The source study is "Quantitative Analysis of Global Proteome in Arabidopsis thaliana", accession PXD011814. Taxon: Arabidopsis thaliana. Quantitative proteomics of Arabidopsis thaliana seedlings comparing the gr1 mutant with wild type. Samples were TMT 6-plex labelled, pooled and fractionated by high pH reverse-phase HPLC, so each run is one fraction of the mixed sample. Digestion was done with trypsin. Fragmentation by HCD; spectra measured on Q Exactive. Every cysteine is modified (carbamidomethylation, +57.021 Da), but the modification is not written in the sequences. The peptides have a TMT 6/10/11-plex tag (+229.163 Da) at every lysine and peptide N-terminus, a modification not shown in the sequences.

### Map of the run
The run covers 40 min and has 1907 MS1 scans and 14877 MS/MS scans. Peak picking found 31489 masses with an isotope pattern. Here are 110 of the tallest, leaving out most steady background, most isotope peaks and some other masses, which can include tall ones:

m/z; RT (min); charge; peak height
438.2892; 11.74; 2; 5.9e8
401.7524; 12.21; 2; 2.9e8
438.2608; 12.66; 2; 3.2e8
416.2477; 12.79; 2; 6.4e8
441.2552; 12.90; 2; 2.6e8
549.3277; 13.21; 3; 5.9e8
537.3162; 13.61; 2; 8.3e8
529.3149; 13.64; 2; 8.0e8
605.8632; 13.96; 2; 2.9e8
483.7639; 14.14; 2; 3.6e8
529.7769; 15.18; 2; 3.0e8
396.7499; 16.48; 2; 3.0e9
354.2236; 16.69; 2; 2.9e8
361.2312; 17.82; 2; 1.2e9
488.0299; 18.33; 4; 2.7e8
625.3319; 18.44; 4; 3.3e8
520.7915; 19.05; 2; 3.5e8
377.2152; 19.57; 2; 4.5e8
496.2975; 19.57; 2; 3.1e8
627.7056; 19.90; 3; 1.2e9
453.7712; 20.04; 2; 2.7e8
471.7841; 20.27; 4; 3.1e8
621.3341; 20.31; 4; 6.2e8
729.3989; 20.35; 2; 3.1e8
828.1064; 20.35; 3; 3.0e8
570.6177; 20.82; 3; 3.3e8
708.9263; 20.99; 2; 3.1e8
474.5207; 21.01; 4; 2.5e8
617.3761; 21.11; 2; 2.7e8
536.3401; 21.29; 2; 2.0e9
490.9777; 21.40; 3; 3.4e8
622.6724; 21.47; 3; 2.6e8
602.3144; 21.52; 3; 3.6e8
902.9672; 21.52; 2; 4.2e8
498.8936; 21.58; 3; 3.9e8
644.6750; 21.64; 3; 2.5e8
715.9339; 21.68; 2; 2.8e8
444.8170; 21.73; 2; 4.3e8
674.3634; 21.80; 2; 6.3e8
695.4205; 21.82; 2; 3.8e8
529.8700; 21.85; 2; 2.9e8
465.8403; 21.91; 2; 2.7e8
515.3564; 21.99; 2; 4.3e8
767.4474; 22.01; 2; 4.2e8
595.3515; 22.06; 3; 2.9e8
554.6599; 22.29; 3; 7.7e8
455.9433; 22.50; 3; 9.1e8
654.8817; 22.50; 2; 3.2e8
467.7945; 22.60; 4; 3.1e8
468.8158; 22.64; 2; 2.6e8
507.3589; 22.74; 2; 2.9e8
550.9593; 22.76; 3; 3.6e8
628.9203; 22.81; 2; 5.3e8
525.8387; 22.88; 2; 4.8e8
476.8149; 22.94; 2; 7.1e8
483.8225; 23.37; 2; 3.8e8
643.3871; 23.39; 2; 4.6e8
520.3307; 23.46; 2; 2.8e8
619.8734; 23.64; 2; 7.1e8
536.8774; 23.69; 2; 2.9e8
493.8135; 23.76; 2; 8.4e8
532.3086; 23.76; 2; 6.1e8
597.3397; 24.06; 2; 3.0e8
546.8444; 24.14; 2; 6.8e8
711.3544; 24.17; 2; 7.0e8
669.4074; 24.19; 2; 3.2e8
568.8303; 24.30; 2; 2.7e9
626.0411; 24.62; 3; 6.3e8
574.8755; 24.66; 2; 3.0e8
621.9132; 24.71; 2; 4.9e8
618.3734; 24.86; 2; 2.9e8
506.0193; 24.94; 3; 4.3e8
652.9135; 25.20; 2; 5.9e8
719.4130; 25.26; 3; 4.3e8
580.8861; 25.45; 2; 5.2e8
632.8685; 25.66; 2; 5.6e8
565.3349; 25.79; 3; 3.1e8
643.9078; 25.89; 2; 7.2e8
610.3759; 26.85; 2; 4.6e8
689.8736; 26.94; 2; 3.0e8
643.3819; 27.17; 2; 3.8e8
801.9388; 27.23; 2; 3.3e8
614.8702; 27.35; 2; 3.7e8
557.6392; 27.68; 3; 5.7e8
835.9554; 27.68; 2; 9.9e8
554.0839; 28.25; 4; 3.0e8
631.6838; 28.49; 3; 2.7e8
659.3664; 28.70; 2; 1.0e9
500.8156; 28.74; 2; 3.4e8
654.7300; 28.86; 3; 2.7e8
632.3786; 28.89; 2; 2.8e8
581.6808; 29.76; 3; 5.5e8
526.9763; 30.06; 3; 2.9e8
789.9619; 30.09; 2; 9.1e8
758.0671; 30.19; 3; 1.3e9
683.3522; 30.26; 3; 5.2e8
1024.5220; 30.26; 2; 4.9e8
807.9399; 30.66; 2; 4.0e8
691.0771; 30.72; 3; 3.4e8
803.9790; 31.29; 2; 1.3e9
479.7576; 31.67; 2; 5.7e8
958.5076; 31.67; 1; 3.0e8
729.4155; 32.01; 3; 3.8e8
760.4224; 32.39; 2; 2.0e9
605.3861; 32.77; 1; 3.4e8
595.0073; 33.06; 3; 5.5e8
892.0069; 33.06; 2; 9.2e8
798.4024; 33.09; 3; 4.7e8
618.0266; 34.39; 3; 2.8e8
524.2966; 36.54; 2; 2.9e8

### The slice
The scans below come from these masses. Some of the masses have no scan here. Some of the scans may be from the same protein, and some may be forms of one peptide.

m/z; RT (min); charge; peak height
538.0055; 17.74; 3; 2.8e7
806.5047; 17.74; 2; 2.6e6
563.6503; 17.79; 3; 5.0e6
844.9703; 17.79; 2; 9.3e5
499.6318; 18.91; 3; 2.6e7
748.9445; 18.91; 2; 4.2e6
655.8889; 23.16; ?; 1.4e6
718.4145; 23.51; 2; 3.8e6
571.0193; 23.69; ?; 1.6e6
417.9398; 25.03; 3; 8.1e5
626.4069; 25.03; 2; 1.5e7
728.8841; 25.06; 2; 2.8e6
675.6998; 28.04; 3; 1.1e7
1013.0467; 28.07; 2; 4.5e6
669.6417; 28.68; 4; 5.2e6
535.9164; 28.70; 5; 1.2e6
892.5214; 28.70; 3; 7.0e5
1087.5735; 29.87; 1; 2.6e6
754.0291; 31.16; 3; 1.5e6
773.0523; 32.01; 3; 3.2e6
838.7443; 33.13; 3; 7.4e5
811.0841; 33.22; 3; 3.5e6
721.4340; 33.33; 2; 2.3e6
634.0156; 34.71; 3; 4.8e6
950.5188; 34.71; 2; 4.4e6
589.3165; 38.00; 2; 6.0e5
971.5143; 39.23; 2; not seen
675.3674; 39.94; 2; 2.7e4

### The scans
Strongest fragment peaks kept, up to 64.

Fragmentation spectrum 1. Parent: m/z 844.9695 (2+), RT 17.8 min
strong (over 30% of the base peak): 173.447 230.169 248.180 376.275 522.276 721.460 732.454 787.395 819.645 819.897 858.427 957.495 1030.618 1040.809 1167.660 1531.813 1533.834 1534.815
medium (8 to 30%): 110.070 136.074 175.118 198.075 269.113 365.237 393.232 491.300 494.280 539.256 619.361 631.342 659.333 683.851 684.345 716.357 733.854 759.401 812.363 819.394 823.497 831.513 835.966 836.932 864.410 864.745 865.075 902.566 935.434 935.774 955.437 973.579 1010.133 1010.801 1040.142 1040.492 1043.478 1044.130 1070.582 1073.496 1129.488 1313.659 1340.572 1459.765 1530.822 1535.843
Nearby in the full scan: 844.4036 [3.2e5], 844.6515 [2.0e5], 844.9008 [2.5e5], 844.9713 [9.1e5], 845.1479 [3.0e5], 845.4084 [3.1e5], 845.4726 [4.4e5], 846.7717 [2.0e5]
Match: YEHGAAVIQDK - 0.99
Peak assignments:
- 110.07: imm. H
- 136.07: imm. Y
- 230.17: cleaved tag
- 365.24: a1
- 376.28: y1
- 393.23: b1
- 491.30: y2
- 494.28: a2
- 522.28: b2
- 619.36: y3
- 631.34: a3
- 659.33: b3
- 716.36: b4
- 732.45: y4
- 759.40: a5
- 787.40: b5
- 831.51: y5
- 835.97: precursor-H2O^2
- 858.43: b6
- 902.57: y6
- 957.50: b7
- 973.58: y7
- 1030.62: y8
- 1070.58: b8
- 1167.66: y9
- 1313.66: b10

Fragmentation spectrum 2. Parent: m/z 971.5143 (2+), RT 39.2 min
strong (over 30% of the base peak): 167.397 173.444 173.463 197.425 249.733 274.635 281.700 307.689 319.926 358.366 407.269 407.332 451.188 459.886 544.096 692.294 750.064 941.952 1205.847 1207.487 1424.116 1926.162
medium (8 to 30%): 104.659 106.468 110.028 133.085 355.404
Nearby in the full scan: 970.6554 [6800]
Match: unassigned

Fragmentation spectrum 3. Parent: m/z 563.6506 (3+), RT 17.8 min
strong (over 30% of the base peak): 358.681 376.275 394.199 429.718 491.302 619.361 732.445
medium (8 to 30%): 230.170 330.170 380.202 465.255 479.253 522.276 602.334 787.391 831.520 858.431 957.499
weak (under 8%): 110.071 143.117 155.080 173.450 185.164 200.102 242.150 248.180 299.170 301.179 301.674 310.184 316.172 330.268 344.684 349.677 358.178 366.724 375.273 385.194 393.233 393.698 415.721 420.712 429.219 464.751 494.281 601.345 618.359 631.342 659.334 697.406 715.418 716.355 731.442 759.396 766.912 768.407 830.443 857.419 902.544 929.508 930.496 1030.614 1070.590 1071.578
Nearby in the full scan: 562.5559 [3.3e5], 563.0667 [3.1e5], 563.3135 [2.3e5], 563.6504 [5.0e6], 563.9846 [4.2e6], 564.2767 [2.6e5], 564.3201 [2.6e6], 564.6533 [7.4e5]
Same neutral mass as scan 1, at another charge and at about the same time. Shared peaks include scan 1's b7, b8, y1, y2, y3, y4, y5 and y8.
Match: YEHGAAVIQDK - 0.99
Peak assignments:
- 110.07: imm. H
- 200.10: internal GAA
- 230.17: cleaved tag
- 242.15: internal IQ
- 299.17: internal GAAV
- 301.18: y3-H2O^2
- 301.67: y3-NH3^2
- 310.18: y3^2
- 330.17: b3^2
- 349.68: b4-H2O^2
- 358.68: b4^2
- 366.72: y4^2
- 376.28: y1
- 385.19: b5-H2O^2
- 393.23: b1
- 394.20: b5^2
- 420.71: b6-H2O^2
- 429.72: b6^2
- 479.25: b7^2
- 491.30: y2
- 494.28: a2
- 522.28: b2
- 601.35: y3-H2O
- 602.33: y3-NH3
- 619.36: y3
- 631.34: a3
- 659.33: b3
- 715.42: y4-NH3
- 716.36: b4
- 732.45: y4
- 759.40: a5
- 787.39: b5
- 831.52: y5
- 858.43: b6
- 902.54: y6
- 929.51: a7
- 957.50: b7
- 1030.61: y8
- 1070.59: b8

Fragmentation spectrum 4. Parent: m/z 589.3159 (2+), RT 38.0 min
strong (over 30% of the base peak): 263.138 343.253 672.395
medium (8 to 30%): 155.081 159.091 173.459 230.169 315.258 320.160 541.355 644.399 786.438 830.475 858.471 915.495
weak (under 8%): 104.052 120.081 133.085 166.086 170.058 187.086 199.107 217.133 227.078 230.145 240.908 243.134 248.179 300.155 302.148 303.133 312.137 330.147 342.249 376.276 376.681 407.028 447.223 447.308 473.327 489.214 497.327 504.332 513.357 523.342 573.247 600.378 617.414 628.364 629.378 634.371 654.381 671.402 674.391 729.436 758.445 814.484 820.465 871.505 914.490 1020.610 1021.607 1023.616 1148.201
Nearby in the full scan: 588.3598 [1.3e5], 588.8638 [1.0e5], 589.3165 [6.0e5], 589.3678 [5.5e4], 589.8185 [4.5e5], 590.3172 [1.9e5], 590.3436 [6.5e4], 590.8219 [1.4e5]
Match: IPTMWGPF - 0.99
Peak assignments:
- 104.05: imm. M
- 120.08: imm. F
- 155.08: internal GP
- 159.09: imm. W
- 166.09: y1
- 199.11: internal PT
- 230.17: cleaved tag
- 263.14: y2
- 302.15: y3-H2O
- 312.14: internal PTM-H2O
- 315.26: a1
- 320.16: y3
- 330.15: internal PTM
- 343.25: b1
- 513.36: a3
- 523.34: b3-H2O
- 541.36: b3
- 573.25: internal PTMWG
- 644.40: a4
- 654.38: b4-H2O
- 672.40: b4
- 830.48: a5
- 858.47: b5
- 915.50: b6

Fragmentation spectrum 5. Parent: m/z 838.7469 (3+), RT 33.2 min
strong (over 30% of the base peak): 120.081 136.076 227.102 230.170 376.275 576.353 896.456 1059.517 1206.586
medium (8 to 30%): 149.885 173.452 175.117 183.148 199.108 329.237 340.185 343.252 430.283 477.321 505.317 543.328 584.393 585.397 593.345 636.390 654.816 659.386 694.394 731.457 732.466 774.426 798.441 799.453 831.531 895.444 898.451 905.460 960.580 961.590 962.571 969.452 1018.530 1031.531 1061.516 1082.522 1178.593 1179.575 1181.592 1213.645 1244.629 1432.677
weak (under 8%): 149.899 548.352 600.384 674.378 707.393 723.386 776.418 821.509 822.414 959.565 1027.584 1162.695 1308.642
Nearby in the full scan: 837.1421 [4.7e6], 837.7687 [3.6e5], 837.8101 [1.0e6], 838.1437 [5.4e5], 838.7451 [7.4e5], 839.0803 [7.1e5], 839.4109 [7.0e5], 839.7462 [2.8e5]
Match: VTYTSDYFPELM[+15.9949]DMAEK - 0.95; else VTYTSDYFPELMDM[+15.9949]AEK - 0.05
Positional isomers that this scan does not fully resolve.
Peak assignments under the best match:
- 120.08: imm. F
- 136.08: imm. Y
- 199.11: internal PE-CO
- 227.10: internal PE
- 230.17: cleaved tag
- 329.24: b1
- 340.19: internal PEL
- 376.28: y1
- 430.28: b2
- 505.32: y2
- 576.35: y3
- 593.35: b3
- 654.82: y9^2
- 694.39: b4
- 707.39: y4
- 822.41: y5
- 896.46: b6
- 905.46: y6-CH4SO
- 969.45: y6
- 1059.52: b7
- 1178.59: a8
- 1206.59: b8
- 1244.63: y9-CH4SO
- 1308.64: y9
- 1432.68: b10

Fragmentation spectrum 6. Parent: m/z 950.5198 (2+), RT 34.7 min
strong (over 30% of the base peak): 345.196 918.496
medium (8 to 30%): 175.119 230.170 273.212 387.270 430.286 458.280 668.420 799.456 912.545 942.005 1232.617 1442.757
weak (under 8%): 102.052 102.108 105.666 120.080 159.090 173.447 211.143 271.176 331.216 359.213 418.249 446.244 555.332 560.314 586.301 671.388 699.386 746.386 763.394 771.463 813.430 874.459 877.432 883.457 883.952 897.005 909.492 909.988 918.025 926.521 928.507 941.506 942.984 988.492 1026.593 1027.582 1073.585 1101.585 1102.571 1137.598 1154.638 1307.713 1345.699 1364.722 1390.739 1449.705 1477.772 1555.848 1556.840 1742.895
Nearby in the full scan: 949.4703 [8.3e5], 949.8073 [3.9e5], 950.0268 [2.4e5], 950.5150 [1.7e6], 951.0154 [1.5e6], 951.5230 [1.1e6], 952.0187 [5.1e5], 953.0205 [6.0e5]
Match: DLPLMINQWANVTR - 0.99
Peak assignments:
- 159.09: imm. W
- 175.12: y1
- 211.14: internal LP
- 230.17: cleaved tag
- 345.20: b1
- 430.29: a2
- 458.28: b2
- 555.33: b3
- 560.31: y5
- 668.42: b4
- 746.39: y6
- 771.46: a5
- 799.46: b5
- 874.46: y7
- 912.55: b6
- 941.51: precursor-H2O^2
- 942.01: precursor-NH3^2
- 988.49: y8
- 1026.59: b7
- 1101.59: y9
- 1154.64: b8
- 1232.62: y10
- 1345.70: y11
- 1442.76: y12
- 1555.85: y13
- 1556.84: y13 iso1

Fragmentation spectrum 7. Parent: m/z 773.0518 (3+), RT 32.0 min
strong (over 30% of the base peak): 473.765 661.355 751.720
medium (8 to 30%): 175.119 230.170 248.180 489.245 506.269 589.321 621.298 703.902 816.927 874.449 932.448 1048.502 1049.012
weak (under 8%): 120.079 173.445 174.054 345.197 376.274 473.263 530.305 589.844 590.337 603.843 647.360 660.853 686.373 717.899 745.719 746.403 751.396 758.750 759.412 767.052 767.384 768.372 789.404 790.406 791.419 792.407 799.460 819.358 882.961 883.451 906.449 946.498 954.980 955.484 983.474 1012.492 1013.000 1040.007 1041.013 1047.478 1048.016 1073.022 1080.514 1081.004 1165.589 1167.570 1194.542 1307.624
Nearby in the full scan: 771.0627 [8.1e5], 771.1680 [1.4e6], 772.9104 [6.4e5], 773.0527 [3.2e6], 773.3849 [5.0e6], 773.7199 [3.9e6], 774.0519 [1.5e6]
Match: DEKDLFDIM[+15.9949]DDW[+31.9898]LR - 0.90
Peak assignments:
- 120.08: imm. F
- 175.12: y1
- 230.17: cleaved tag
- 345.20: b1
- 473.77: b4^2
- 489.25: y3-NH3
- 506.27: y3
- 530.31: b5^2
- 603.84: b6^2
- 621.30: y4
- 661.36: b7^2
- 717.90: b8^2
- 751.72: precursor-CH4SO^3
- 767.05: precursor-H2O^3
- 767.38: precursor-NH3^3
- 791.42: b9^2
- 819.36: y6-CH4SO
- 906.45: b11^2
- 932.45: y7-CH4SO
- 1047.48: y8-CH4SO
- 1194.54: y9-CH4SO
- 1307.62: y10-CH4SO

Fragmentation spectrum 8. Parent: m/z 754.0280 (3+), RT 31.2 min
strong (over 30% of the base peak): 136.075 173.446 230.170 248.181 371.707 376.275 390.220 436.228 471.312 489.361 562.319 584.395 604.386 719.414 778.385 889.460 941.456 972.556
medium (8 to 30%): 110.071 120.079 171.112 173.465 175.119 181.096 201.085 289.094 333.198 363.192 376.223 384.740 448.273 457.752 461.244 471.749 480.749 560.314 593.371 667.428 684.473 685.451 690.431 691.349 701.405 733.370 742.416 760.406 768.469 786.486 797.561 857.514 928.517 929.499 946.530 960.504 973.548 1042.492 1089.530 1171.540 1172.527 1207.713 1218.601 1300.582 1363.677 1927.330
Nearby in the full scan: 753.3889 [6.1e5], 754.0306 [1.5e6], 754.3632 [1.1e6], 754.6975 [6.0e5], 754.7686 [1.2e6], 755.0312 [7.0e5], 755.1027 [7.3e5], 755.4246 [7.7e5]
Match: AFNPTQ[+0.9840]AEETYSMVTANR - 0.99
Peak assignments:
- 120.08: imm. F
- 136.08: imm. Y
- 175.12: y1
- 230.17: cleaved tag
- 448.27: b2
- 461.24: y4
- 560.31: y5
- 562.32: b3
- 691.35: y6
- 742.42: b5-H2O
- 760.41: b5
- 778.39: y7
- 889.46: b6
- 941.46: y8
- 960.50: b7
- 1042.49: y9
- 1089.53: b8
- 1171.54: y10
- 1218.60: b9
- 1300.58: y11

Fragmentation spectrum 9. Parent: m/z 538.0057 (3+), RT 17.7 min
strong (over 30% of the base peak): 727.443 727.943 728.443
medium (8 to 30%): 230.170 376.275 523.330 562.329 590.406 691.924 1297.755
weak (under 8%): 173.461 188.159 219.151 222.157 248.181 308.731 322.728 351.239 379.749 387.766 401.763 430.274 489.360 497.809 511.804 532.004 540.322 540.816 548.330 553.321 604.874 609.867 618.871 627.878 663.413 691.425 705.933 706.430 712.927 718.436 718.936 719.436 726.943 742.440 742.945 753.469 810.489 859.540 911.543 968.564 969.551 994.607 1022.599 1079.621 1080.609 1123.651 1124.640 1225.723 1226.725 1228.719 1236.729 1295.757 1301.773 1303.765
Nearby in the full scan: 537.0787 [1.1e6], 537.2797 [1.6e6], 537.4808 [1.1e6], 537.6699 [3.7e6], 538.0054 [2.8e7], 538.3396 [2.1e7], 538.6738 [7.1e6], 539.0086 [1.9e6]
Match: GKGTGYTIK - 0.99
Peak assignments:
- 230.17: cleaved tag
- 322.73: b2^2
- 351.24: b3^2
- 376.28: y1
- 401.76: b4^2
- 430.27: b5^2
- 489.36: y2
- 511.80: b6^2
- 532.00: precursor-H2O^3
- 553.32: b7-H2O^2
- 562.33: b7^2
- 590.41: y3
- 609.87: b8-H2O^2
- 618.87: b8^2
- 663.41: y8^2
- 753.47: y4
- 810.49: y5
- 859.54: b5
- 911.54: y6
- 968.56: y7
- 994.61: a6
- 1022.60: b6
- 1123.65: b7
- 1236.73: b8

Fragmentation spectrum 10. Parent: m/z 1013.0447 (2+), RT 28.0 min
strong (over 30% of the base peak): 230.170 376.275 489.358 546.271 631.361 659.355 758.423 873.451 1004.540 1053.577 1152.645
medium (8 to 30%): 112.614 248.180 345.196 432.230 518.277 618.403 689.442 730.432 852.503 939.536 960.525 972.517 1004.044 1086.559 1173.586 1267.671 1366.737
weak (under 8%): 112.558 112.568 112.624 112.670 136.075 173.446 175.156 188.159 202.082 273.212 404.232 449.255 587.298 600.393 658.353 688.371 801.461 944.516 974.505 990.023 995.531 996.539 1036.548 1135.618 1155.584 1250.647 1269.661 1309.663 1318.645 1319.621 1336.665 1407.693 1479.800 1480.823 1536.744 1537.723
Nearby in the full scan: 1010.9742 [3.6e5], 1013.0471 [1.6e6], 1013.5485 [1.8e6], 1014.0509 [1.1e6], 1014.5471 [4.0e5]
Match: DSNIVDVNSYAELK - 0.99
Peak assignments:
- 136.08: imm. Y
- 202.08: internal SN
- 230.17: cleaved tag
- 345.20: b1
- 376.28: y1
- 404.23: a2
- 432.23: b2
- 489.36: y2
- 518.28: a3
- 546.27: b3
- 600.39: y3-H2O
- 618.40: y3
- 631.36: a4
- 659.36: b4
- 689.44: y4
- 730.43: a5
- 758.42: b5
- 852.50: y5
- 873.45: b6
- 939.54: y6
- 972.52: b7
- 1004.04: precursor-H2O^2
- 1004.54: precursor-NH3^2
- 1036.55: y7-NH3
- 1053.58: y7
- 1086.56: b8
- 1135.62: y8-NH3
- 1152.65: y8
- 1155.58: b9-H2O
- 1173.59: b9
- 1250.65: y9-NH3
- 1267.67: y9
- 1318.65: b10-H2O
- 1319.62: b10-NH3
- 1336.67: b10
- 1366.74: y10
- 1407.69: b11
- 1536.74: b12

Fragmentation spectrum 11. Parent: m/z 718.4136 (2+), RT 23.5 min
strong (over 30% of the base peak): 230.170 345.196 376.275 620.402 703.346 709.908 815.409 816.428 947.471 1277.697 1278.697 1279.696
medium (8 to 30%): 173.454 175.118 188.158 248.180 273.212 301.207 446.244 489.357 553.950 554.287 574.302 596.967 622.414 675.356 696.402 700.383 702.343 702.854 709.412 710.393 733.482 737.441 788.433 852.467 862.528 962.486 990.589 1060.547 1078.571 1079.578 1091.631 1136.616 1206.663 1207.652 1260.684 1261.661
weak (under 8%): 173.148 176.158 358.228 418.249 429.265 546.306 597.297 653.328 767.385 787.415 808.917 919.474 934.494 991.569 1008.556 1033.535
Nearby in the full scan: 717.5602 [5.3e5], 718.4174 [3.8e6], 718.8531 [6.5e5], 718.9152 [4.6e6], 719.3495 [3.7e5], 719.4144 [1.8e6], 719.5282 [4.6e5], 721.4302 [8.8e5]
Match: DTQEIMLK - 0.99
Peak assignments:
- 230.17: cleaved tag
- 345.20: b1
- 376.28: y1
- 418.25: a2
- 446.24: b2
- 489.36: y2
- 546.31: a3
- 574.30: b3
- 620.40: y3
- 703.35: b4
- 709.41: precursor-H2O^2
- 709.91: precursor-NH3^2
- 733.48: y4
- 788.43: a5
- 816.43: b5
- 862.53: y5
- 919.47: a6
- 947.47: b6
- 990.59: y6
- 1060.55: b7
- 1091.63: y7

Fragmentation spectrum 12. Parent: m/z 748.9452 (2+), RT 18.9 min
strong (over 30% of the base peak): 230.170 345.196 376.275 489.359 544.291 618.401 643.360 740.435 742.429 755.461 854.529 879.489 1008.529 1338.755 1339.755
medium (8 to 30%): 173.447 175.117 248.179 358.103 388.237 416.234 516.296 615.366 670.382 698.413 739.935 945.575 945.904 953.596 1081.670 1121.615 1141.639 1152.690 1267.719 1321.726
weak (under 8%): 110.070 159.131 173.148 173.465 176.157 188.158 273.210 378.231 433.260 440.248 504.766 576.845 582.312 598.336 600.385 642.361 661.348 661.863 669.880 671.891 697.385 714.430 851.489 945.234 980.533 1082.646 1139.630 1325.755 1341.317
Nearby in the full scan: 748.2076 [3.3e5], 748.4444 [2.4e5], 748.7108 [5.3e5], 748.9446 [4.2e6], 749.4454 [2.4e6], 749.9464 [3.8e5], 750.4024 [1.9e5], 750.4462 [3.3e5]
Match: DAQVVHELK - 0.99
Peak assignments:
- 110.07: imm. H
- 230.17: cleaved tag
- 345.20: b1
- 376.28: y1
- 378.23: y4^2
- 388.24: a2
- 416.23: b2
- 440.25: b6^2
- 489.36: y2
- 504.77: b7^2
- 516.30: a3
- 544.29: b3
- 576.85: y8^2
- 600.39: y3-H2O
- 615.37: a4
- 618.40: y3
- 643.36: b4
- 714.43: a5
- 739.94: precursor-H2O^2
- 740.44: precursor-NH3^2
- 742.43: b5
- 755.46: y4
- 851.49: a6
- 854.53: y5
- 879.49: b6
- 953.60: y6
- 980.53: a7
- 1008.53: b7
- 1121.62: b8
- 1152.69: y8

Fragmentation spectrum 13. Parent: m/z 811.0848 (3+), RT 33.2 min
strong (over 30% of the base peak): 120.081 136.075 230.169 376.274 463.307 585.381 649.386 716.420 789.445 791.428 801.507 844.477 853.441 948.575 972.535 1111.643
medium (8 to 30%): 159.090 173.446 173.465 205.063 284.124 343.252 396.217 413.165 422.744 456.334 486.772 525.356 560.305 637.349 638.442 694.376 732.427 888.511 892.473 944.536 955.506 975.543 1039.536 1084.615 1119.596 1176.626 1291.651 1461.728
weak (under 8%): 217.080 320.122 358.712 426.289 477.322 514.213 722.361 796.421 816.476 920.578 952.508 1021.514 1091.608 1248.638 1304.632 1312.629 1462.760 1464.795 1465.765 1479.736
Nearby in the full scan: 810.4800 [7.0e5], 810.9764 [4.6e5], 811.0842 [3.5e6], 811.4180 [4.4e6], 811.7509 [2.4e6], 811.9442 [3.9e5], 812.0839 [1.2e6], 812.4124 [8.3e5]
Match: LLEMQQFGDTSVGM[+15.9949]WSK - 0.99
Peak assignments:
- 120.08: imm. F
- 159.09: imm. W
- 205.06: internal GM[+15.9949]
- 217.08: internal DT
- 230.17: cleaved tag
- 320.12: internal FGD
- 343.25: b1
- 376.27: y1
- 456.33: b2
- 463.31: y2
- 585.38: b3
- 649.39: y3
- 716.42: b4
- 789.45: y5-CH4SO
- 796.42: y4
- 844.48: b5
- 853.44: y5
- 888.51: y6-CH4SO
- 944.54: a6
- 952.51: y6
- 955.51: b6-NH3
- 972.54: b6
- 975.54: y7-CH4SO
- 1039.54: y7
- 1091.61: a7
- 1119.60: b7
- 1176.63: b8
- 1248.64: y10-CH4SO
- 1291.65: b9
- 1312.63: y10
- 1461.73: b11-H2O
- 1479.74: b11

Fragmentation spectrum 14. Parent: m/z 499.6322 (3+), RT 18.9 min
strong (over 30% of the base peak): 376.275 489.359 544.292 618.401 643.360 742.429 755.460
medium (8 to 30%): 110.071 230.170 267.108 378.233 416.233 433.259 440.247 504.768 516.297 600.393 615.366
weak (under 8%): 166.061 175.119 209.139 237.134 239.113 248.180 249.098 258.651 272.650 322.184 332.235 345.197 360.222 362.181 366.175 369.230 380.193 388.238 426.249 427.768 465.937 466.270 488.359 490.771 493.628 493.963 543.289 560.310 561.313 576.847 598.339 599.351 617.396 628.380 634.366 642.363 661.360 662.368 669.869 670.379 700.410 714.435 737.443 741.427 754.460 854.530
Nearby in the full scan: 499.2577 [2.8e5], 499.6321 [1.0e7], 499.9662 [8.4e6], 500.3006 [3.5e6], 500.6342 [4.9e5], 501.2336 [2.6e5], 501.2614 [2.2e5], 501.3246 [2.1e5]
Same neutral mass as scan 12, in a different charge state and at about the same time. Recurring here: scan 12's b7^2, y1, y2, y3, y4, y4^2, y5 and y8^2.
Match: DAQVVHELK - 0.99
Peak assignments:
- 110.07: imm. H
- 209.14: internal VH-CO
- 230.17: cleaved tag
- 237.13: internal VH
- 239.11: internal HE-CO
- 249.10: internal HE-H2O
- 267.11: internal HE
- 345.20: b1
- 362.18: internal HEL-H2O
- 366.18: internal VHE
- 369.23: y4-H2O^2
- 376.28: y1
- 378.23: y4^2
- 380.19: internal HEL
- 388.24: a2
- 416.23: b2
- 427.77: y5^2
- 440.25: b6^2
- 489.36: y2
- 493.63: precursor-H2O^3
- 493.96: precursor-H2O^3 iso1
- 504.77: b7^2
- 516.30: a3
- 544.29: b3
- 561.31: b8^2
- 576.85: y8^2
- 600.39: y3-H2O
- 615.37: a4
- 618.40: y3
- 643.36: b4
- 714.44: a5
- 737.44: y4-H2O
- 742.43: b5
- 755.46: y4
- 854.53: y5

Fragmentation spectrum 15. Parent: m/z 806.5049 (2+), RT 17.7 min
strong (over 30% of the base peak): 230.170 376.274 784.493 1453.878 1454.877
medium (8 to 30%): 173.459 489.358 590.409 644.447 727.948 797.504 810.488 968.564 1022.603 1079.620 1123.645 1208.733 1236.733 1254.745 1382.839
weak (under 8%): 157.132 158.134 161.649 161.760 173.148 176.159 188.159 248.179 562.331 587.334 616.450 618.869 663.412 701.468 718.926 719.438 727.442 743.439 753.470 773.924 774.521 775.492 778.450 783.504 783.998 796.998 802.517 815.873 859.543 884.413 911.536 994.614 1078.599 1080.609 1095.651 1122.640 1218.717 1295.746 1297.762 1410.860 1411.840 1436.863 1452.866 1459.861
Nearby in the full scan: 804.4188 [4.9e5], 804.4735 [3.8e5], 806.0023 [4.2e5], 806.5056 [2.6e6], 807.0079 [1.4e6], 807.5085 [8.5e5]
The same neutral mass as scan 9, in a different charge state and at about the same time. Recurring here: scan 9's y1, y2, y3, y4, y5, y6, y7 and y8^2.
Match: GKGTGYTIK - 0.99
Peak assignments:
- 230.17: cleaved tag
- 376.27: y1
- 489.36: y2
- 562.33: b7^2
- 590.41: y3
- 616.45: a2
- 618.87: b8^2
- 644.45: b2
- 663.41: y8^2
- 701.47: b3
- 753.47: y4
- 774.52: a4
- 797.50: precursor-H2O^2
- 802.52: b4
- 810.49: y5
- 859.54: b5
- 911.54: y6
- 968.56: y7
- 1022.60: b6
- 1095.65: a7
- 1123.65: b7
- 1208.73: a8
- 1218.72: b8-H2O
- 1236.73: b8

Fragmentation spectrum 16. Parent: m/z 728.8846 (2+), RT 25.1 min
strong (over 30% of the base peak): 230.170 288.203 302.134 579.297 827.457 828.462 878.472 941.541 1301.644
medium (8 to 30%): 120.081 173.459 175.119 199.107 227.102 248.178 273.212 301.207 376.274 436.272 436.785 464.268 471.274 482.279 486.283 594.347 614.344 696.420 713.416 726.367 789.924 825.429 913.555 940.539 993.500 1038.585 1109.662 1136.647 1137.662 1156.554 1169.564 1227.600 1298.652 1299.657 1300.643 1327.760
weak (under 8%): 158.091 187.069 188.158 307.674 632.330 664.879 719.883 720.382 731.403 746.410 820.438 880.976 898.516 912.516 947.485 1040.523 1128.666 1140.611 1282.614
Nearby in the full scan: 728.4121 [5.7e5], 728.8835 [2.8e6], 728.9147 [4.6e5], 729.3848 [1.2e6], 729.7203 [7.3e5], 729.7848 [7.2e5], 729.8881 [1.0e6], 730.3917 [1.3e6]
Match: AYDFVSQEIR - 0.99
Peak assignments:
- 120.08: imm. F
- 158.09: y1-NH3
- 175.12: y1
- 230.17: cleaved tag
- 273.21: a1
- 288.20: y2
- 301.21: b1
- 436.27: a2
- 464.27: b2
- 579.30: b3
- 632.33: y5
- 719.88: precursor-H2O^2
- 720.38: precursor-H2O^2 iso1
- 726.37: b4
- 731.40: y6
- 825.43: b5
- 878.47: y7
- 993.50: y8
- 1040.52: b7
- 1156.55: y9
- 1169.56: b8

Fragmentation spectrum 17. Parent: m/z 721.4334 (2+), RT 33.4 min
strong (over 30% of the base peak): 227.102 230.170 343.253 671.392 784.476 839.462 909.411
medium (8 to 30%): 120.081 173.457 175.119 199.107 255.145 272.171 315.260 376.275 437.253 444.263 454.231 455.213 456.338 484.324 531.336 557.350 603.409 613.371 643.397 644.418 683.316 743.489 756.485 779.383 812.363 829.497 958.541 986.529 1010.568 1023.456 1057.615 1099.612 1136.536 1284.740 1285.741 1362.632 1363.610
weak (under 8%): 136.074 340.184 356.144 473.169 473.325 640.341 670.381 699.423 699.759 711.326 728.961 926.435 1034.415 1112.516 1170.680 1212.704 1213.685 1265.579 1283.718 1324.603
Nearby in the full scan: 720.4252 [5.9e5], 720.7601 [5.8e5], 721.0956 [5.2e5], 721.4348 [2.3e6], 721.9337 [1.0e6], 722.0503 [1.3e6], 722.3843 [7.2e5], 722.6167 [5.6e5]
Match: LIFPEEVLPR - 0.99
Peak assignments:
- 120.08: imm. F
- 175.12: y1
- 230.17: cleaved tag
- 255.15: y2-NH3
- 272.17: y2
- 315.26: a1
- 343.25: b1
- 356.14: internal PEE
- 455.21: internal PEEV
- 456.34: b2
- 484.32: y4
- 603.41: b3
- 613.37: y5
- 829.50: b5
- 839.46: y7
- 958.54: b6
- 986.53: y8
- 1057.62: b7
- 1099.61: y9

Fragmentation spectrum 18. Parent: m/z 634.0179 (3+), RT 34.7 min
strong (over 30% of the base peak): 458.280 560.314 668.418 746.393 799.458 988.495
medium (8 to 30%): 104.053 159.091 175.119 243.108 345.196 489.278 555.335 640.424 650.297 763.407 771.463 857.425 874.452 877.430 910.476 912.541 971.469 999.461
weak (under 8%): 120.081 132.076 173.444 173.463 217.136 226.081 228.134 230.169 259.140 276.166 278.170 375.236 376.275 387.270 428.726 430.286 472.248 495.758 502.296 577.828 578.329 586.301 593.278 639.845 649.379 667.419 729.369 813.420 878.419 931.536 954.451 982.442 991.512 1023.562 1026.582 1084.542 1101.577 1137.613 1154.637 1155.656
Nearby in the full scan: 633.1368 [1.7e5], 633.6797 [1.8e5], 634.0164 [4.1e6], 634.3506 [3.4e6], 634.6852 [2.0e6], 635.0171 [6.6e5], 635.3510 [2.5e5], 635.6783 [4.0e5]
The same neutral mass as scan 6, in a different charge state and at about the same time. The peaks in common include that scan's b7, b8, y1, y5, y6, y7, y8 and y9.
Match: DLPLMINQWANVTR - 0.90
Peak assignments:
- 104.05: imm. M
- 159.09: imm. W
- 175.12: y1
- 228.13: internal IN
- 230.17: cleaved tag
- 243.11: internal NQ
- 259.14: y2-NH3
- 276.17: y2
- 345.20: b1
- 375.24: y3
- 428.73: y7-H2O^2
- 430.29: a2
- 458.28: b2
- 472.25: y4-NH3
- 489.28: y4
- 555.34: b3
- 560.31: y5
- 640.42: a4
- 668.42: b4
- 729.37: y6-NH3
- 746.39: y6
- 771.46: a5
- 799.46: b5
- 857.43: y7-NH3
- 874.45: y7
- 912.54: b6
- 971.47: y8-NH3
- 988.50: y8
- 1026.58: b7
- 1084.54: y9-NH3
- 1101.58: y9
- 1137.61: b8-NH3
- 1154.64: b8

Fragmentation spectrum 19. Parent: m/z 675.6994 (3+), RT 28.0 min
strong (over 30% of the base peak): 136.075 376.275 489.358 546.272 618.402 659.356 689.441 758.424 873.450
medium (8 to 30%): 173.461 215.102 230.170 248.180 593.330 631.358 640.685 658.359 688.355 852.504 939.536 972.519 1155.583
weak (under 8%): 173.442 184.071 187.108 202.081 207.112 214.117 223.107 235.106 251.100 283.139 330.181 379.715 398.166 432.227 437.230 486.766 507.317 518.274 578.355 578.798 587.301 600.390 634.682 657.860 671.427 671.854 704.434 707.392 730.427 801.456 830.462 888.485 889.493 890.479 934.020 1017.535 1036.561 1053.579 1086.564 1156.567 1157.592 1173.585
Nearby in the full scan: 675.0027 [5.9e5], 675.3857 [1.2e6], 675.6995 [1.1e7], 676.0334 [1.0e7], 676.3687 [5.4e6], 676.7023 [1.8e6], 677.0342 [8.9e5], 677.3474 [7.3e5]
The same neutral mass as scan 10, at another charge and at about the same time. Recurring here: that scan's b9, y1, y2, y3, y4, y5, y6 and y7.
Match: DSNIVDVNSYAELK - 0.99
Peak assignments:
- 136.08: imm. Y
- 184.07: internal SN-H2O
- 187.11: internal VD-CO
- 202.08: internal SN
- 207.11: internal YA-CO
- 214.12: internal VN
- 215.10: internal VD
- 230.17: cleaved tag
- 235.11: internal YA
- 376.28: y1
- 432.23: b2
- 489.36: y2
- 518.27: a3
- 546.27: b3
- 600.39: y3-H2O
- 618.40: y3
- 631.36: a4
- 659.36: b4
- 671.43: y4-H2O
- 689.44: y4
- 730.43: a5
- 758.42: b5
- 852.50: y5
- 873.45: b6
- 939.54: y6
- 972.52: b7
- 1036.56: y7-NH3
- 1053.58: y7
- 1086.56: b8
- 1155.58: b9-H2O
- 1156.57: b9-NH3
- 1173.59: b9

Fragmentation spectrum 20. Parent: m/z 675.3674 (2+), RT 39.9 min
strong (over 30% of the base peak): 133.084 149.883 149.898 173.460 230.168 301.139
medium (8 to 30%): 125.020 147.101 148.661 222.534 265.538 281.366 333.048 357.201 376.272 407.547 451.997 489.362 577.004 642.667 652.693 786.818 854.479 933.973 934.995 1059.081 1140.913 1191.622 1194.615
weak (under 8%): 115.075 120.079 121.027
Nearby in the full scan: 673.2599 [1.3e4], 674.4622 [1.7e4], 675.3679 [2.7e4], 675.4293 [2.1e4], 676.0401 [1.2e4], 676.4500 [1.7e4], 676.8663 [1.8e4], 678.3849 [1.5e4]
Match: unidentified

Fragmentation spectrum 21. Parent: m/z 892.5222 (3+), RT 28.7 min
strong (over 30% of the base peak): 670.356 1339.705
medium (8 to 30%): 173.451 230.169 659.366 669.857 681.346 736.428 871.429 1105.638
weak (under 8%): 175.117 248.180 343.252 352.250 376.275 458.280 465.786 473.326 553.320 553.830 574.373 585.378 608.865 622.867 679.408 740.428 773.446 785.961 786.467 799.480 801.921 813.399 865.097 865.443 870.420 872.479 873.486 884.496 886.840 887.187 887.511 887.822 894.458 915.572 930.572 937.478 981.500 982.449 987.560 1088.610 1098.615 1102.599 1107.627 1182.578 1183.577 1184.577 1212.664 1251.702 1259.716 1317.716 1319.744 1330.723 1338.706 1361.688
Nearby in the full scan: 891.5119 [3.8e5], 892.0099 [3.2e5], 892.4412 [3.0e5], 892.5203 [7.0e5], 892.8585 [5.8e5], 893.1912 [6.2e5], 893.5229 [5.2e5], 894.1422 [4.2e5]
Match: LDKN[+0.9840]GSGLINVPMTFRPK - 0.99
Peak assignments:
- 230.17: cleaved tag
- 343.25: b1
- 376.28: y1
- 458.28: b2
- 465.79: b4^2
- 473.33: y2
- 553.32: y7^2
- 622.87: b8^2
- 679.41: b9^2
- 736.43: b10^2
- 785.96: b11^2
- 786.47: b11^2 iso1
- 886.84: precursor-NH3^3
- 930.57: b4
- 1088.61: y7-NH3
- 1105.64: y7

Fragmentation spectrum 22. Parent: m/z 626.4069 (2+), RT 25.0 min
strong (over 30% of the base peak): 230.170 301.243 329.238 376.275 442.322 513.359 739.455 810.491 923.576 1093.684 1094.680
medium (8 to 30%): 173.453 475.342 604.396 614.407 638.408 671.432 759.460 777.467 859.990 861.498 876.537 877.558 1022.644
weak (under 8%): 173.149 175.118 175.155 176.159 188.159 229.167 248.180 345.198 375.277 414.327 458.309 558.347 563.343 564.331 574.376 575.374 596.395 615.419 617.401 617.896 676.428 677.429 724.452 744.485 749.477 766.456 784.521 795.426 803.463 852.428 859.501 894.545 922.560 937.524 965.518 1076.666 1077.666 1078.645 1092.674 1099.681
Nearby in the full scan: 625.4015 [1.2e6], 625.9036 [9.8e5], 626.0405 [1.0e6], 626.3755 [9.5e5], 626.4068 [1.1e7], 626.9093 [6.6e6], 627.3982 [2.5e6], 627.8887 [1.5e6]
Match: VLATYVK - 0.99
Peak assignments:
- 230.17: cleaved tag
- 301.24: a1
- 329.24: b1
- 376.28: y1
- 414.33: a2
- 442.32: b2
- 475.34: y2
- 513.36: b3
- 596.40: b4-H2O
- 614.41: b4
- 617.40: precursor-H2O^2
- 617.90: precursor-NH3^2
- 638.41: y3
- 739.46: y4
- 749.48: a5
- 759.46: b5-H2O
- 777.47: b5
- 810.49: y5
- 876.54: b6
- 923.58: y6

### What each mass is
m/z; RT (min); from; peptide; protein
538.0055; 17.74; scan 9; GKGTGYTIK; Water stress and hypersensitive response domain-containing protein (A0A178VUS5)
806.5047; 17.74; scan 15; GKGTGYTIK; Water stress and hypersensitive response domain-containing protein (A0A178VUS5)
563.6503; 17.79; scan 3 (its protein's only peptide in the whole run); YEHGAAVIQDK; ACBP4 (rests on one peptide)
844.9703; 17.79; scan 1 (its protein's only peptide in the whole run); YEHGAAVIQDK; ACBP4 (rests on one peptide)
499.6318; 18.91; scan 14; DAQVVHELK; PKP2
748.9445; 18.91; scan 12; DAQVVHELK; PKP2
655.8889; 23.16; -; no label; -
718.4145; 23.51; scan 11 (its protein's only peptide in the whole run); DTQEIMLK; YTH domain-containing family protein (A0A5S9WKG2) (rests on one peptide)
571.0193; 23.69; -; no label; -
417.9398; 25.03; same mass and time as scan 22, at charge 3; VLATYVK; At5g26710
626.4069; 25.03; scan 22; VLATYVK; At5g26710
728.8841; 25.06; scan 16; AYDFVSQEIR; psbD
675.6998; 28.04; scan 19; DSNIVDVNSYAELK; OVA6
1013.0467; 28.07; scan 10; DSNIVDVNSYAELK; OVA6
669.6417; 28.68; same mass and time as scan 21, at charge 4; LDKN[+0.9840]GSGLINVPMTFRPK; Water stress and hypersensitive response domain-containing protein (A0A178VUS5)
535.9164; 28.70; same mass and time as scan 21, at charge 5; LDKN[+0.9840]GSGLINVPMTFRPK; Water stress and hypersensitive response domain-containing protein (A0A178VUS5)
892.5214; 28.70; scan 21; LDKN[+0.9840]GSGLINVPMTFRPK; Water stress and hypersensitive response domain-containing protein (A0A178VUS5)
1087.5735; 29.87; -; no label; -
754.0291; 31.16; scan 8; AFNPTQ[+0.9840]AEETYSMVTANR; psbD
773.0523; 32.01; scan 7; DEKDLFDIM[+15.9949]DDW[+31.9898]LR; psbD
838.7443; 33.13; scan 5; VTYTSDYFPELM[+15.9949]DMAEK (site uncertain); At5g26710
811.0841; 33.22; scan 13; LLEMQQFGDTSVGM[+15.9949]WSK; PKP2
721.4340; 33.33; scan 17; LIFPEEVLPR; psbD
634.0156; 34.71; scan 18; DLPLMINQWANVTR; OVA6
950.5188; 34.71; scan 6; DLPLMINQWANVTR; OVA6
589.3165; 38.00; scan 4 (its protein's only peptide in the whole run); IPTMWGPF; RIBA2 (or a close relative) (rests on one peptide)
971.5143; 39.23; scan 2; no label; -
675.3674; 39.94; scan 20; no label; -

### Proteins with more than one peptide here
- Scans 5 and 22: 2 peptides of Glutamate--tRNA ligase, cytoplasmic (At5g26710, O82462). These scans cover residues 167-173 and 282-298 of its 719 residues.
- Scans 6, 10, 18 and 19: 2 peptides of Proline--tRNA ligase, chloroplastic/mitochondrial (OVA6, Q9FYR6). These scans cover residues 188-201 and 468-481 of its 543 residues.
- Scans 7, 8, 16 and 17: 4 peptides of Photosystem II D2 protein (psbD, P56761). These scans cover residues 11-24, 235-252, 296-305 and 340-349 of its 353 residues.
- Scans 9, 15 and 21: 2 peptides of Water stress and hypersensitive response domain-containing protein (AXX17_At2g41600, A0A178VUS5). These scans cover residues 252-269 and 281-289 of its 325 residues.
- Scans 12, 13 and 14: 2 peptides of Plastidial pyruvate kinase 2 (PKP2, Q9FLW9). These scans cover residues 89-105 and 302-310 of its 579 residues.